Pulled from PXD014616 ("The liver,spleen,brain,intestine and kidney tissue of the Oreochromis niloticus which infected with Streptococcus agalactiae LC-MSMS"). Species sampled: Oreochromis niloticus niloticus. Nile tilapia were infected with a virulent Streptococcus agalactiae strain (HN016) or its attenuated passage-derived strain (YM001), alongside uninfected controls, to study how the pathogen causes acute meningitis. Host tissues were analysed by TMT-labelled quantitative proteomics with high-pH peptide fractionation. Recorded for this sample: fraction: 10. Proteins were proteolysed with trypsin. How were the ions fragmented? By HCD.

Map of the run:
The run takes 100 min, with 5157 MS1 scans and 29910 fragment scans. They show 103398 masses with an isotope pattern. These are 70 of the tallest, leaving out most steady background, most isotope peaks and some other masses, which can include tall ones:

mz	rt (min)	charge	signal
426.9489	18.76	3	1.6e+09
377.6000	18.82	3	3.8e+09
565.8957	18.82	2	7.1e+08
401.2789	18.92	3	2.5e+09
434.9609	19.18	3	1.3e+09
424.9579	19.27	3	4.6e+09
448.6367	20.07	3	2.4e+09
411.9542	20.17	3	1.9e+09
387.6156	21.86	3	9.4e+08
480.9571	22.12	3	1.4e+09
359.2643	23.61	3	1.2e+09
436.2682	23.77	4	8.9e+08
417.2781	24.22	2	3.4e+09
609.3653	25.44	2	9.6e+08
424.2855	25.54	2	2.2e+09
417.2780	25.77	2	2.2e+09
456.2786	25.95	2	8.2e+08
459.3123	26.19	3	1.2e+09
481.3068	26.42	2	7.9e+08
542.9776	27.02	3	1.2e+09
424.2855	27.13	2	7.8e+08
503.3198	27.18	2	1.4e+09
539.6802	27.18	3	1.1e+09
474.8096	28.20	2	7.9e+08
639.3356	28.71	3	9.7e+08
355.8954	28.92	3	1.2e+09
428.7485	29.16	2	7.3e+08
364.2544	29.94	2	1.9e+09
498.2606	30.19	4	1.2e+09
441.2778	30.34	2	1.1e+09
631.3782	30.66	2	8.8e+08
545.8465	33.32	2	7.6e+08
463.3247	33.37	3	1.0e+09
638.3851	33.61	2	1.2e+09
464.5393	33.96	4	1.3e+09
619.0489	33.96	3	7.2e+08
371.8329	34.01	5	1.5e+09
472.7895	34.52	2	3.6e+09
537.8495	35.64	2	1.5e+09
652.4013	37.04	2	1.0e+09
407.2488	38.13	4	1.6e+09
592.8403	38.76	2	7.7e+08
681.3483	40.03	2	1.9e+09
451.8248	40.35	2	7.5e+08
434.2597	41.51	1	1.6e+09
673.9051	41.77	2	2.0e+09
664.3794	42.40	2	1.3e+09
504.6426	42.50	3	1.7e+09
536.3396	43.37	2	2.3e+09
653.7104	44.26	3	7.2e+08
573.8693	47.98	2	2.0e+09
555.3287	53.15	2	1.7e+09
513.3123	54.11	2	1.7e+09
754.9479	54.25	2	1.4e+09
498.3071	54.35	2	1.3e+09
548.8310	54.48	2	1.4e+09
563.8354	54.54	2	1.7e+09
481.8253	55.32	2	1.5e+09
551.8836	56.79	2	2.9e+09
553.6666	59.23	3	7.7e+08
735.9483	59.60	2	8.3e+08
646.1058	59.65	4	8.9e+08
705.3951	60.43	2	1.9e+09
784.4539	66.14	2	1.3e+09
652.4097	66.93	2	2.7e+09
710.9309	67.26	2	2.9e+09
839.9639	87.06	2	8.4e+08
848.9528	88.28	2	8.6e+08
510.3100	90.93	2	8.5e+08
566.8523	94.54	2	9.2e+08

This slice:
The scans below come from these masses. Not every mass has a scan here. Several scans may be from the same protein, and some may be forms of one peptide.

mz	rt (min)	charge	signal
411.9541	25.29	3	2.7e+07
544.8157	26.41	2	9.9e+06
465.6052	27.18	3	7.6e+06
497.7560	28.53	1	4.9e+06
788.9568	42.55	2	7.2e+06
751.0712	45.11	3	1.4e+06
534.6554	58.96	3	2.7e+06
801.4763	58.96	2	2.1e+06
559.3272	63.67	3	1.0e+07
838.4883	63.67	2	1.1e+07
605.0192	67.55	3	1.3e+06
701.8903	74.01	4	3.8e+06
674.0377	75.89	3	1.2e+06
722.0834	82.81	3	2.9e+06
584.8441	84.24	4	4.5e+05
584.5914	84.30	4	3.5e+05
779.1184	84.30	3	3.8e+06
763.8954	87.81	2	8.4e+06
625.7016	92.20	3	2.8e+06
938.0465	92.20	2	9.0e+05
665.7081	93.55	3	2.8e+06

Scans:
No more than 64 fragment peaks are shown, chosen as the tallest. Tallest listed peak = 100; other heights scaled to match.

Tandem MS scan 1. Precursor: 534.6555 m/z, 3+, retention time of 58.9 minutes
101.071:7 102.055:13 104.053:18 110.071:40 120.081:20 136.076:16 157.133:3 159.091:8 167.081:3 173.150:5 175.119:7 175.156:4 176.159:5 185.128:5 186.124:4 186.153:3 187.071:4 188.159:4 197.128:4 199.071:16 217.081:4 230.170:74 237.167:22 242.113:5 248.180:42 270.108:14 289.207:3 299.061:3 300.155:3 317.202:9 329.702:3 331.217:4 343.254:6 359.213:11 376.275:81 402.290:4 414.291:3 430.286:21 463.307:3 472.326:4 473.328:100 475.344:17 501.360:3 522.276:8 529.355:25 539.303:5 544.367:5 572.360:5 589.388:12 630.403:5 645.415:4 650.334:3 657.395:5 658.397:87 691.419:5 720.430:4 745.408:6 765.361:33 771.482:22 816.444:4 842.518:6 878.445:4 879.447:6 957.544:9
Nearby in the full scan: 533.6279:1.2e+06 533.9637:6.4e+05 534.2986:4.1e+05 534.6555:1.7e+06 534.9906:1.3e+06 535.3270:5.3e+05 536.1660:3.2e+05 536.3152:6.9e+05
Peak annotations: imm(E) 102.06, IA-CO internal 157.13, IA internal 185.13, AD internal 187.07, DT-H2O internal 199.07, DT internal 217.08, cleaved tag 230.17, y2(2+) 237.17, a1 289.21, IAD internal 300.16, b1 317.20, y1 376.28, a2 402.29, b2 430.29, y2 473.33, a3 501.36, b3 529.36, y3 544.37, a4 630.40, y4 645.42, b4 658.40, b5 771.48, b6 842.52, b7 957.54
Candidate peptides:
1) (tmt)-SLVEIADTAPK(tmt), confident, 99%
Likely co-fragmented peptide: (tmt)-EYQDLMNVK(tmt), charge 3, m/z 533.29; its peaks: y2 475.34, b2 522.28, y3 589.39, b3 650.33, y4 720.43, b4 765.36, b5 878.45

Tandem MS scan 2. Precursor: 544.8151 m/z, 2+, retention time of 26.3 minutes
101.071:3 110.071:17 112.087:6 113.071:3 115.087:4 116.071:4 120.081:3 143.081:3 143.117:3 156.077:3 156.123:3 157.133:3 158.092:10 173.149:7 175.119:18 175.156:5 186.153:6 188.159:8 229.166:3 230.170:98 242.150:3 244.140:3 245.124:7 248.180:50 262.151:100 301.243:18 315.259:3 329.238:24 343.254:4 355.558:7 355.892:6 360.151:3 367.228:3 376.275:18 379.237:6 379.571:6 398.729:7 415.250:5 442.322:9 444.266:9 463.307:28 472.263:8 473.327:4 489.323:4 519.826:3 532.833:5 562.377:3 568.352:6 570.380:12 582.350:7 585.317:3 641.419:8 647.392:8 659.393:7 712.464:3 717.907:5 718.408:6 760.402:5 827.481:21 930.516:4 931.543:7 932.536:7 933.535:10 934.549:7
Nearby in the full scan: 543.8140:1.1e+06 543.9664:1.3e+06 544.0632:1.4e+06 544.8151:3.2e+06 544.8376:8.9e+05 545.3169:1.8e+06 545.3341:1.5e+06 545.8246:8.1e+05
Peak annotations: imm(Q) 101.07, imm(R-NH3) 112.09, y1-NH3 158.09, y1 175.12, cleaved tag 230.17, y2-H2O 244.14, y2-NH3 245.12, y2 262.15, a1 301.24, b1 329.24, y3-NH3 360.15, b2 442.32, b3 570.38, b4 641.42, b6 827.48
Candidate peptides:
1) (tmt)-VIQAADSR, confident, 99%

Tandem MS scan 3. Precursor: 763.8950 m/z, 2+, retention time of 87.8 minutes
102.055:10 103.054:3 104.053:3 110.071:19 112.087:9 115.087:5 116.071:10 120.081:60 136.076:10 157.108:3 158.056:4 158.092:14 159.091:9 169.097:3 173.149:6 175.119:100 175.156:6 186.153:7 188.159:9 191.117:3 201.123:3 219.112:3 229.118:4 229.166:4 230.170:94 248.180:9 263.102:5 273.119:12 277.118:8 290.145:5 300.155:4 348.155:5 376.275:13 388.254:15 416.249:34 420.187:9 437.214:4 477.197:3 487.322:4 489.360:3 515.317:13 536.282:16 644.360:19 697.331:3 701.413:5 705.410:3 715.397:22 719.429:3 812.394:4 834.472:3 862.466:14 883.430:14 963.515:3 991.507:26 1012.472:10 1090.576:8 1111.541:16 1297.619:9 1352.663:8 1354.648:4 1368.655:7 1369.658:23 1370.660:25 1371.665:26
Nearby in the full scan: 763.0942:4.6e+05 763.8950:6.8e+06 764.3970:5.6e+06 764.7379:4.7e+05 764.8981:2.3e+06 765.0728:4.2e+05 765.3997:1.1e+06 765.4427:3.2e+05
Peak annotations: imm(E) 102.06, imm(R-NH3) 112.09, imm(F) 120.08, y1-H2O 157.11, y1-NH3 158.09, imm(W) 159.09, y1 175.12, AF-CO internal 191.12, VE-CO internal 201.12, AF internal 219.11, VE internal 229.12, cleaved tag 230.17, FD internal 263.10, y2-NH3 273.12, FE internal 277.12, y2 290.15, VEA internal 300.16, EAF internal 348.16, a1 388.25, b1 416.25, y3-NH3 420.19, y3 437.21, EAFE internal 477.20, a2 487.32, b2 515.32, y4 536.28, b3 644.36, b4 715.40, y6 812.39, a5 834.47, b5 862.47, y7 883.43, a6 963.52, b6 991.51, y8 1012.47, b7 1090.58, y9 1111.54, b9 1352.66
Candidate peptides:
1) (tmt)-WVEAFEVFDR, confident, 99%

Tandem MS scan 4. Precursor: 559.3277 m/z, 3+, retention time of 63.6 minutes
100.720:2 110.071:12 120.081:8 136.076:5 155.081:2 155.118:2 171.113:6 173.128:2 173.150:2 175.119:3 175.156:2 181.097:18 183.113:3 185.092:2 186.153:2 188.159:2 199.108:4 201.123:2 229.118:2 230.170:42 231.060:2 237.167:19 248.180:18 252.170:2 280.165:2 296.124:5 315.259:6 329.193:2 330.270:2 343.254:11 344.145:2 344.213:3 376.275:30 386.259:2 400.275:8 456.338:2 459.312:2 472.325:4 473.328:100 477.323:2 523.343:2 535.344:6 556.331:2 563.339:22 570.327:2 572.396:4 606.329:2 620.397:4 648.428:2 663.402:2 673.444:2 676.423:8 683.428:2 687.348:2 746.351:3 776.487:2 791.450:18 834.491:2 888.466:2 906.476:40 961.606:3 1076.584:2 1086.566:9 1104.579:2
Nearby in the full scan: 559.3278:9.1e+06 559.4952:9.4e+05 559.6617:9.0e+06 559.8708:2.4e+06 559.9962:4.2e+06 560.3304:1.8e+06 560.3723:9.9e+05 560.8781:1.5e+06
Peak annotations: imm(Y) 136.08, PT-CO internal 171.11, TV-CO internal 173.13, PT-H2O internal 181.10, TV-H2O internal 183.11, PT internal 199.11, TV internal 201.12, LD internal 229.12, cleaved tag 230.17, DD internal 231.06, y2(2+) 237.17, a1 315.26, b1 343.25, LDD internal 344.15, y1 376.28, b2 400.28, y2 473.33, a3 535.34, b3 563.34, y3 572.40, a4 648.43, y4 673.44, b4 676.42, b5 791.45, b6-H2O 888.47, b6 906.48, a8 1076.58, b8-H2O 1086.57, b8 1104.58
Candidate peptides:
1) (tmt)-LGYLDDPTVPK(tmt), confident, 99%

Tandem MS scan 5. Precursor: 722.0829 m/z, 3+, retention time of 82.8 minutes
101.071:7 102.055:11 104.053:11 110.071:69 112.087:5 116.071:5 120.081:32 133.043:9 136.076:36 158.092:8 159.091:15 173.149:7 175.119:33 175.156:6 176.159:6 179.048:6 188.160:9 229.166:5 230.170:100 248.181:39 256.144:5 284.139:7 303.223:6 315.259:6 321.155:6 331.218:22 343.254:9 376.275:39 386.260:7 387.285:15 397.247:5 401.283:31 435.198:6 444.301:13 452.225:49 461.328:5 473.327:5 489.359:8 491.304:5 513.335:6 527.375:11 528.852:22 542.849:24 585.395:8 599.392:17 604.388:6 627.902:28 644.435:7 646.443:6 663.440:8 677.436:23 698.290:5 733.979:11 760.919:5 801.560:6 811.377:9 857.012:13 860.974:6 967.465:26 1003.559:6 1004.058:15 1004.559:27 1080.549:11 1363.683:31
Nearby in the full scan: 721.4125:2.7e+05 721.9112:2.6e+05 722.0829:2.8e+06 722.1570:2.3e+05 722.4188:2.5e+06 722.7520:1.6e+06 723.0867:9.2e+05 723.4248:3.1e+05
Peak annotations: imm(M) 104.05, imm(R-NH3) 112.09, imm(Y) 136.08, y1-NH3 158.09, imm(W) 159.09, y1 175.12, cleaved tag 230.17, PW-CO internal 256.14, PW internal 284.14, a1 303.22, y2-NH3 321.16, b1 331.22, b3(2+) 401.28, y3-NH3 435.20, b2 444.30, y3 452.23, b5(2+) 542.85, b6(2+) 599.39, b7(2+) 627.90, b8(2+) 677.44, y5 698.29, b9(2+) 733.98, b3 801.56, y6 811.38, b11(2+) 857.01, y12(2+) 860.97, y8 967.47, y9 1080.55, y11 1363.68
Candidate peptides:
1) (tmt)-TIK(tmt)PWLGVLMDNYR, confident, 99%

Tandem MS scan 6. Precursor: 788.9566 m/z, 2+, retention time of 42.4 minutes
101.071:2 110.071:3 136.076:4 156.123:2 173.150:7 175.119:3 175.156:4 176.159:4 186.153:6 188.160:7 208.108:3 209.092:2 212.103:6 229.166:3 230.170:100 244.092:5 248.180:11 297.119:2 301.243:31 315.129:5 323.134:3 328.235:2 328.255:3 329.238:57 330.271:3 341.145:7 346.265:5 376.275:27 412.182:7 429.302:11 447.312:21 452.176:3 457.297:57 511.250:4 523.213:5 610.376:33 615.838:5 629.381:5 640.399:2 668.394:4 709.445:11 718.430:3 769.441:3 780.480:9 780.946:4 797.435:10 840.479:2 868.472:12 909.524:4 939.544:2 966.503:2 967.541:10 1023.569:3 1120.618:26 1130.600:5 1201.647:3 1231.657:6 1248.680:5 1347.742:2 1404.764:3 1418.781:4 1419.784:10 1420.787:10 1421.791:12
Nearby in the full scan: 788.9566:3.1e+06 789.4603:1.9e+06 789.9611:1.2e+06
Peak annotations: imm(Q) 101.07, imm(Y) 136.08, PN internal 212.10, cleaved tag 230.17, NE internal 244.09, NEA-H2O internal 297.12, a1 301.24, NEA internal 315.13, PNE-H2O internal 323.13, b1 329.24, PNE internal 341.15, y1 376.28, PNEA internal 412.18, a2 429.30, y2 447.31, b2 457.30, PNEAV internal 511.25, y3 610.38, y9-H2O(2+) 615.84, a4 640.40, b4 668.39, y4 709.45, a5 769.44, y5 780.48, b5 797.44, a6 840.48, b6 868.47, y6 909.52, a7 939.54, b7 967.54, y7 1023.57, y8 1120.62, b8 1130.60, b9 1201.65, y9-NH3 1231.66, y9 1248.68
Candidate peptides:
1) (tmt)-VQPNEAVYAK(tmt), confident, 99%

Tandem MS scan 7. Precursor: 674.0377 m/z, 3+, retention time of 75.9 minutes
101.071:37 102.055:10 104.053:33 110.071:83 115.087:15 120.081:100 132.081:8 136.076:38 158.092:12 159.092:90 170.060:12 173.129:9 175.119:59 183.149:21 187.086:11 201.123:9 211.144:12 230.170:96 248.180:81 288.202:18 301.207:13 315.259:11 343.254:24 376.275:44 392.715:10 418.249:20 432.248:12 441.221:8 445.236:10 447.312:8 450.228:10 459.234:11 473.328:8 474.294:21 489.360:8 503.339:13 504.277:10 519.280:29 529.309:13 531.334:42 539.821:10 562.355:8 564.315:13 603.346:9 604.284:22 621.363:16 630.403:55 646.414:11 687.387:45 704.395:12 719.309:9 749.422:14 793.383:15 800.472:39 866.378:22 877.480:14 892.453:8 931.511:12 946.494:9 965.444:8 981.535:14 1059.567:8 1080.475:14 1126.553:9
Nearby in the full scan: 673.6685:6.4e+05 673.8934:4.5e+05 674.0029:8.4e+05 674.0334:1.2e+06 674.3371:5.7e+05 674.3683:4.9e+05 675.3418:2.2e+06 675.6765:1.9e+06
Peak annotations: imm(Q) 101.07, imm(E) 102.06, imm(M) 104.05, y1-NH3 158.09, y1 175.12, cleaved tag 230.17, y2 288.20, a1 315.26, b1 343.25, y4 504.28, y5 603.35, b4 687.39, y6 704.40, b5 800.47, b6 931.51, y8 946.49
Candidate peptides:
1) (tmt)-LQTDLMAANQTVSELR with an M+1 precursor, probable, 90%

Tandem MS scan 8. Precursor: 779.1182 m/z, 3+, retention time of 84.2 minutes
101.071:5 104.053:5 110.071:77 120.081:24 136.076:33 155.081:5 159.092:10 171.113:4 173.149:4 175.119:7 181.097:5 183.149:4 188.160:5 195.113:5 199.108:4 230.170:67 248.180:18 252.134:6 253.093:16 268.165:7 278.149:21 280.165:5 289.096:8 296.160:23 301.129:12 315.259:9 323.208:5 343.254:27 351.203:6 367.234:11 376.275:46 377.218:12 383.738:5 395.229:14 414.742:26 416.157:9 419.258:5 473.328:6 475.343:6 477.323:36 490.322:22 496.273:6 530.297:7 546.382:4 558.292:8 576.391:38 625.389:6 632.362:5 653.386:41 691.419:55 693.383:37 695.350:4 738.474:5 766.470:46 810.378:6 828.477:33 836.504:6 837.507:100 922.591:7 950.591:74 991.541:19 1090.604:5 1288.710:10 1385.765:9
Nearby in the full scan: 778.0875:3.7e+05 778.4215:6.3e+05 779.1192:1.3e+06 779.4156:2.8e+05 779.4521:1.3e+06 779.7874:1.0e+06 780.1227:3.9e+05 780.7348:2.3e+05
Peak annotations: imm(H) 110.07, imm(F) 120.08, imm(Y) 136.08, PT-CO internal 171.11, PT-H2O internal 181.10, PP internal 195.11, PT internal 199.11, cleaved tag 230.17, HD internal 253.09, PPT-H2O internal 278.15, PPT internal 296.16, YH internal 301.13, a1 315.26, b1 343.25, y1 376.28, PPTV internal 395.23, y5(2+) 414.74, YHD internal 416.16, y2 477.32, b2 490.32, y6(2+) 496.27, PPTVY internal 558.29, y3 576.39, a3 625.39, b3 653.39, y4 691.42, y10(2+) 693.38, PPTVYH internal 695.35, a4 738.47, b4 766.47, y5 828.48, b5 837.51, a6 922.59, b6 950.59, y6 991.54, y7 1090.60, y9 1288.71, y10 1385.77
Candidate peptides:
1) (tmt)-LFYLALPPTVYHDVTK(tmt), confident, 99%

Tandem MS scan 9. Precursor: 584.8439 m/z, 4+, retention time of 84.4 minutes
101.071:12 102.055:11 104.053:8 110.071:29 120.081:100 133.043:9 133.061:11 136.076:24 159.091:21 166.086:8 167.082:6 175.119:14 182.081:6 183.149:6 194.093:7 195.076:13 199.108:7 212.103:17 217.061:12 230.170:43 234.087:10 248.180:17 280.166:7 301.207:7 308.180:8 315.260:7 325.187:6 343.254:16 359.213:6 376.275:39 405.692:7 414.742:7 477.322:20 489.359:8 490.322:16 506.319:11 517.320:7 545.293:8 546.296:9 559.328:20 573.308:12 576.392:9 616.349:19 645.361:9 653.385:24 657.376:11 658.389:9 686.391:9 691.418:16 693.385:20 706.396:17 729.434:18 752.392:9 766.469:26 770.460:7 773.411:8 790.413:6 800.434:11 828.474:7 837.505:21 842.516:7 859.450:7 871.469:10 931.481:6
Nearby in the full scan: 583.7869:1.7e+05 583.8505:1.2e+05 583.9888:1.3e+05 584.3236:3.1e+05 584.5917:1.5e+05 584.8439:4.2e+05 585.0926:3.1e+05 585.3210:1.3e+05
Peak annotations: imm(H) 110.07, imm(F) 120.08, imm(Y) 136.08, PT internal 199.11, cleaved tag 230.17, a1 315.26, b1 343.25, y1 376.28, y5(2+) 414.74, y2 477.32, b2 490.32, y3 576.39, b3 653.39, y4 691.42, y10(2+) 693.39, b4 766.47, y5 828.47, b5 837.51
Candidate peptides:
1) (tmt)-LFYLALPPTVYHDVTK(tmt) with an M+1 precursor, confident, 99%

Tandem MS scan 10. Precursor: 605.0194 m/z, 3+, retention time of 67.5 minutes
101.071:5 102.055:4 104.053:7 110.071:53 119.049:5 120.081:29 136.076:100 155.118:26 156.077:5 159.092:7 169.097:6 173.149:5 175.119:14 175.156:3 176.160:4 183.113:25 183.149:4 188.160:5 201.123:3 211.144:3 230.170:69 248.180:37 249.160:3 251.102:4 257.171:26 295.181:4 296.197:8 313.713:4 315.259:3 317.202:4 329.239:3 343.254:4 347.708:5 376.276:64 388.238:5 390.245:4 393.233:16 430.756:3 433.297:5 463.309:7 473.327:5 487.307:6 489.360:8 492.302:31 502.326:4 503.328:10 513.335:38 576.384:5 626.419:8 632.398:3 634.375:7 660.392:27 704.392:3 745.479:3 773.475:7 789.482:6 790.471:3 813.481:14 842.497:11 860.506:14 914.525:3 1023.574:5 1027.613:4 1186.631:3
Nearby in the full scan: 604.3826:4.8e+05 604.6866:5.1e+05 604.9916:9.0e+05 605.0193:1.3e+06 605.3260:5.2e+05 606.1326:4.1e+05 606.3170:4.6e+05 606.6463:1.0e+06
Peak annotations: imm(H) 110.07, imm(Y) 136.08, PA internal 169.10, IS-H2O internal 183.11, IS internal 201.12, cleaved tag 230.17, SY internal 251.10, y2(2+) 257.17, y3(2+) 313.71, y1 376.28, b1 393.23, b2 492.30, y2 513.34, y3 626.42, a4 632.40, b4 660.39, a5 745.48, b5 773.48, y4 789.48, b6-H2O 842.50, b6 860.51, b7 1023.57, b8 1186.63
Candidate peptides:
1) (tmt)-YVPAISYYIHK(tmt) with an M+1 precursor, confident, 99%

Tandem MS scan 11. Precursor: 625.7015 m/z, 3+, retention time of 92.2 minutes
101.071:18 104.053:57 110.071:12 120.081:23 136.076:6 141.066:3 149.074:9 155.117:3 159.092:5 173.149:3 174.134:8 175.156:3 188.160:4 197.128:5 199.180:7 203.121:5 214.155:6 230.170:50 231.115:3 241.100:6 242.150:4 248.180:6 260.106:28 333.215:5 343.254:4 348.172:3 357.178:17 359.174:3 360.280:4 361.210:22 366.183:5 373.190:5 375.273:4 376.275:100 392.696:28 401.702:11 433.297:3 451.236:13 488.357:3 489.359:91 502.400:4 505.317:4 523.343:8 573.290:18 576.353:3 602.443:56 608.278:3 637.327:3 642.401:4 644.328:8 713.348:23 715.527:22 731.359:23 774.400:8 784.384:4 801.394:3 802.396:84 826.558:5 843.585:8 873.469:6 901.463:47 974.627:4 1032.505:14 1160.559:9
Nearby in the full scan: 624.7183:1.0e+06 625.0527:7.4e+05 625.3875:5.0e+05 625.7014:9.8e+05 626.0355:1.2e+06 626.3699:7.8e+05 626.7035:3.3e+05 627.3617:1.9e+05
Peak annotations: imm(Q) 101.07, imm(M) 104.05, VM-CO internal 203.12, QL-CO internal 214.16, cleaved tag 230.17, VM internal 231.12, QL internal 242.15, MQ internal 260.11, a1 333.22, VMQ internal 359.17, b1 361.21, MQL internal 373.19, y1 376.28, y2 489.36, b3 573.29, y3 602.44, b4 644.33, b5-H2O 713.35, y4 715.53, b5 731.36, a6 774.40, b6-H2O 784.38, b6 802.40, y5-NH3 826.56, y5 843.59, a7 873.47, b7 901.46, y6 974.63, b8 1032.51, b9 1160.56
Candidate peptides:
1) (tmt)-MPDASAVMQLLLK(tmt), confident, 99%

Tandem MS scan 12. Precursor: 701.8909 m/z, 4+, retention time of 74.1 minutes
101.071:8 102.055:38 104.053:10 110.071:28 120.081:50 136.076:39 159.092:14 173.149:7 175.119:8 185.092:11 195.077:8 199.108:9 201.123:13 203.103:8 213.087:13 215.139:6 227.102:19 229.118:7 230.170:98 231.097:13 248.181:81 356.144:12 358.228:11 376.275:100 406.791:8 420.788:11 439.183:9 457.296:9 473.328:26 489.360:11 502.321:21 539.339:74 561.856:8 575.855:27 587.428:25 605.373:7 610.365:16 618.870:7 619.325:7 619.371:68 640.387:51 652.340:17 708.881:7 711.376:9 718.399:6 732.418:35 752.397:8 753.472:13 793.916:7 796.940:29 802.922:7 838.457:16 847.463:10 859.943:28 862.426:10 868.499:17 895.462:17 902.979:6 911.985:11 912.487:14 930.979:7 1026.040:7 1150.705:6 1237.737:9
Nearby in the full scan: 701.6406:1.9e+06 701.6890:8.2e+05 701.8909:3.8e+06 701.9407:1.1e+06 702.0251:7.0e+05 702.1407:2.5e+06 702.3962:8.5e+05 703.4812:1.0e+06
Peak annotations: imm(E) 102.06, imm(F) 120.08, imm(Y) 136.08, SP internal 185.09, PE-CO internal 199.11, LD-CO internal 201.12, ET-CO internal 203.10, ET-H2O internal 213.09, LT internal 215.14, PE internal 227.10, LD internal 229.12, cleaved tag 230.17, ET internal 231.10, PEE internal 356.14, y1 376.28, b4(2+) 420.79, b5(2+) 502.32, y2 539.34, b6(2+) 575.86, b1 587.43, b7-H2O(2+) 610.37, b7(2+) 619.37, y3 640.39, b9(2+) 732.42, y4 753.47, b10(2+) 796.94, b11-H2O(2+) 838.46, b11(2+) 847.46, y5 868.50, b12-H2O(2+) 902.98, b12(2+) 911.99, b12(2+)+i 912.49, b14(2+) 1026.04, b6 1150.71, b7 1237.74
Candidate peptides:
1) (tmt)-K(tmt)PGVYFSPEETELDLTYK(tmt) with an M+1 precursor, confident, 99%

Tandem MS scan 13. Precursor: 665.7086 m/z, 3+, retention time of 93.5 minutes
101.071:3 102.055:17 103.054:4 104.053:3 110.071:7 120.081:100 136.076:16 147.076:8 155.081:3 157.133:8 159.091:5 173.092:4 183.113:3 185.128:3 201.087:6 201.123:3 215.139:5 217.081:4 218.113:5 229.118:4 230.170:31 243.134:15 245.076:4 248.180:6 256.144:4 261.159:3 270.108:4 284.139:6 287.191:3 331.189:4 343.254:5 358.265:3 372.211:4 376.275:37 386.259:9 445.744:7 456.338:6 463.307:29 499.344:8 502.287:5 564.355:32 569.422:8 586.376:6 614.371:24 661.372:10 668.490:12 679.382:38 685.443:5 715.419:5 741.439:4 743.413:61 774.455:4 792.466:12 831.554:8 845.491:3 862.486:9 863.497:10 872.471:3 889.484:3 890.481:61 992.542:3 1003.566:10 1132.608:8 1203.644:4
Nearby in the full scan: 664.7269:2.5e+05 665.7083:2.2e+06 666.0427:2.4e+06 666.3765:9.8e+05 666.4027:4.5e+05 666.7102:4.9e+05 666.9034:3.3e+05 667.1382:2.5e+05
Peak annotations: imm(E) 102.06, imm(F) 120.08, AL-CO internal 157.13, EA-CO internal 173.09, AL internal 185.13, EA internal 201.09, ID-CO internal 201.12, LE-CO internal 215.14, DT internal 217.08, ID internal 229.12, cleaved tag 230.17, LE internal 243.13, DE internal 245.08, FL internal 261.16, b1 287.19, y4-H2O(2+) 331.19, a2 358.27, y1 376.28, b2 386.26, y2 463.31, b3 499.34, y3 564.36, a4 586.38, b4 614.37, y4-H2O 661.37, y4 679.38, a5 715.42, b5 743.41, y5-H2O 774.46, y5 792.47, y6-H2O 845.49, a6 862.49, y6 863.50, b6-H2O 872.47, b6 890.48, y7 992.54, b7 1003.57, b8 1132.61, b9 1203.64
Candidate peptides:
1) (tmt)-GVIDEFLEALDTSK(tmt), confident, 99%

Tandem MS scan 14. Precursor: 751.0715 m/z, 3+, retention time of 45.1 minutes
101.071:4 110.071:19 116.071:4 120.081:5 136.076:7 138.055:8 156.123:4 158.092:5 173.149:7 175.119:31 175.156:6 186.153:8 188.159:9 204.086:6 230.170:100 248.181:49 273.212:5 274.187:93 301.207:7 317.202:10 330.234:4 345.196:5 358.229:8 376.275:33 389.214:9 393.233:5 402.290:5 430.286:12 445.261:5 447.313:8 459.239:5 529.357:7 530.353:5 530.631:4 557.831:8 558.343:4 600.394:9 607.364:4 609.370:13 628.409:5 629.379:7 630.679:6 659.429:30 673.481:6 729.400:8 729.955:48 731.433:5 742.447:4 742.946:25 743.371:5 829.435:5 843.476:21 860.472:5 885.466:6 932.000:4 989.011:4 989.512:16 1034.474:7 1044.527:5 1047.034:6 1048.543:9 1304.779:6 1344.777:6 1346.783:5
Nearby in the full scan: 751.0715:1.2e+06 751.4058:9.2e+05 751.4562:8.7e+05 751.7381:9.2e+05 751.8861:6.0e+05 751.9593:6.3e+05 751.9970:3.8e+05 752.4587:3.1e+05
Peak annotations: y1-NH3 158.09, y1 175.12, cleaved tag 230.17, y2 274.19, b1 317.20, y3 389.21, a2 402.29, b2 430.29, b3 529.36, b4 600.39, b7(2+) 609.37, b5 731.43, b6 860.47, b14(2+) 932.00, b15(2+) 989.51, y10 1034.47
Candidate peptides:
1) (tmt)-SLVAMEK(tmt)PASTSSDDVR, confident, 99%

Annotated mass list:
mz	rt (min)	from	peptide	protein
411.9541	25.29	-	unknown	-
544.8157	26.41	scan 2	(tmt)-VIQAADSR	IPO5
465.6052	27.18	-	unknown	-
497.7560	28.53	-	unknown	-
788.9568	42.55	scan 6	(tmt)-VQPNEAVYAK(tmt)	G6PD
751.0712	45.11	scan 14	(tmt)-SLVAMEK(tmt)PASTSSDDVR	G6PD
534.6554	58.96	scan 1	(tmt)-SLVEIADTAPK(tmt)	IPO5
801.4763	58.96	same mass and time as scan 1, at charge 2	(tmt)-SLVEIADTAPK(tmt)	IPO5
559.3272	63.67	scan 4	(tmt)-LGYLDDPTVPK(tmt)	G6PD
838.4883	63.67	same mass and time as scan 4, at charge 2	(tmt)-LGYLDDPTVPK(tmt)	G6PD
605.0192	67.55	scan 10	(tmt)-YVPAISYYIHK(tmt) with an M+1 precursor	CPVL
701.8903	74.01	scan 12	(tmt)-K(tmt)PGVYFSPEETELDLTYK(tmt) with an M+1 precursor	G6PD
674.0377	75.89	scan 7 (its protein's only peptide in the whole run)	(tmt)-LQTDLMAANQTVSELR with an M+1 precursor	GRIPAP1 (rests on one peptide)
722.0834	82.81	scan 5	(tmt)-TIK(tmt)PWLGVLMDNYR	CPVL
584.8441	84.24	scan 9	(tmt)-LFYLALPPTVYHDVTK(tmt) with an M+1 precursor	G6PD
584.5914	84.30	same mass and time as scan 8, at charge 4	(tmt)-LFYLALPPTVYHDVTK(tmt)	G6PD
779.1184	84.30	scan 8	(tmt)-LFYLALPPTVYHDVTK(tmt)	G6PD
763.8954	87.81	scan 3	(tmt)-WVEAFEVFDR	CPVL
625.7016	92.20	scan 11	(tmt)-MPDASAVMQLLLK(tmt)	IPO5
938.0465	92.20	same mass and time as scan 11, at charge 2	(tmt)-MPDASAVMQLLLK(tmt)	IPO5
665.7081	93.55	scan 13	(tmt)-GVIDEFLEALDTSK(tmt)	RTN4

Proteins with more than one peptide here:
- Scans 1, 2 and 11: 3 peptides of Importin-5 (IPO5, A0A669BZD0). These scans cover residues 235-245, 570-582 and 950-957 of its 1093 residues.
- Scans 3, 5 and 10: 3 peptides of Probable serine carboxypeptidase CPVL (CPVL, A0A669DSV6). These scans cover residues 226-236, 300-309 and 383-396 of its 489 residues.
- Scans 4, 6, 8, 9, 12 and 14: 5 peptides of Glucose-6-phosphate 1-dehydrogenase (G6PD, A0A669CCU8). These scans cover residues 182-197, 314-330, 365-375, 439-448 and 453-470 of its 560 residues.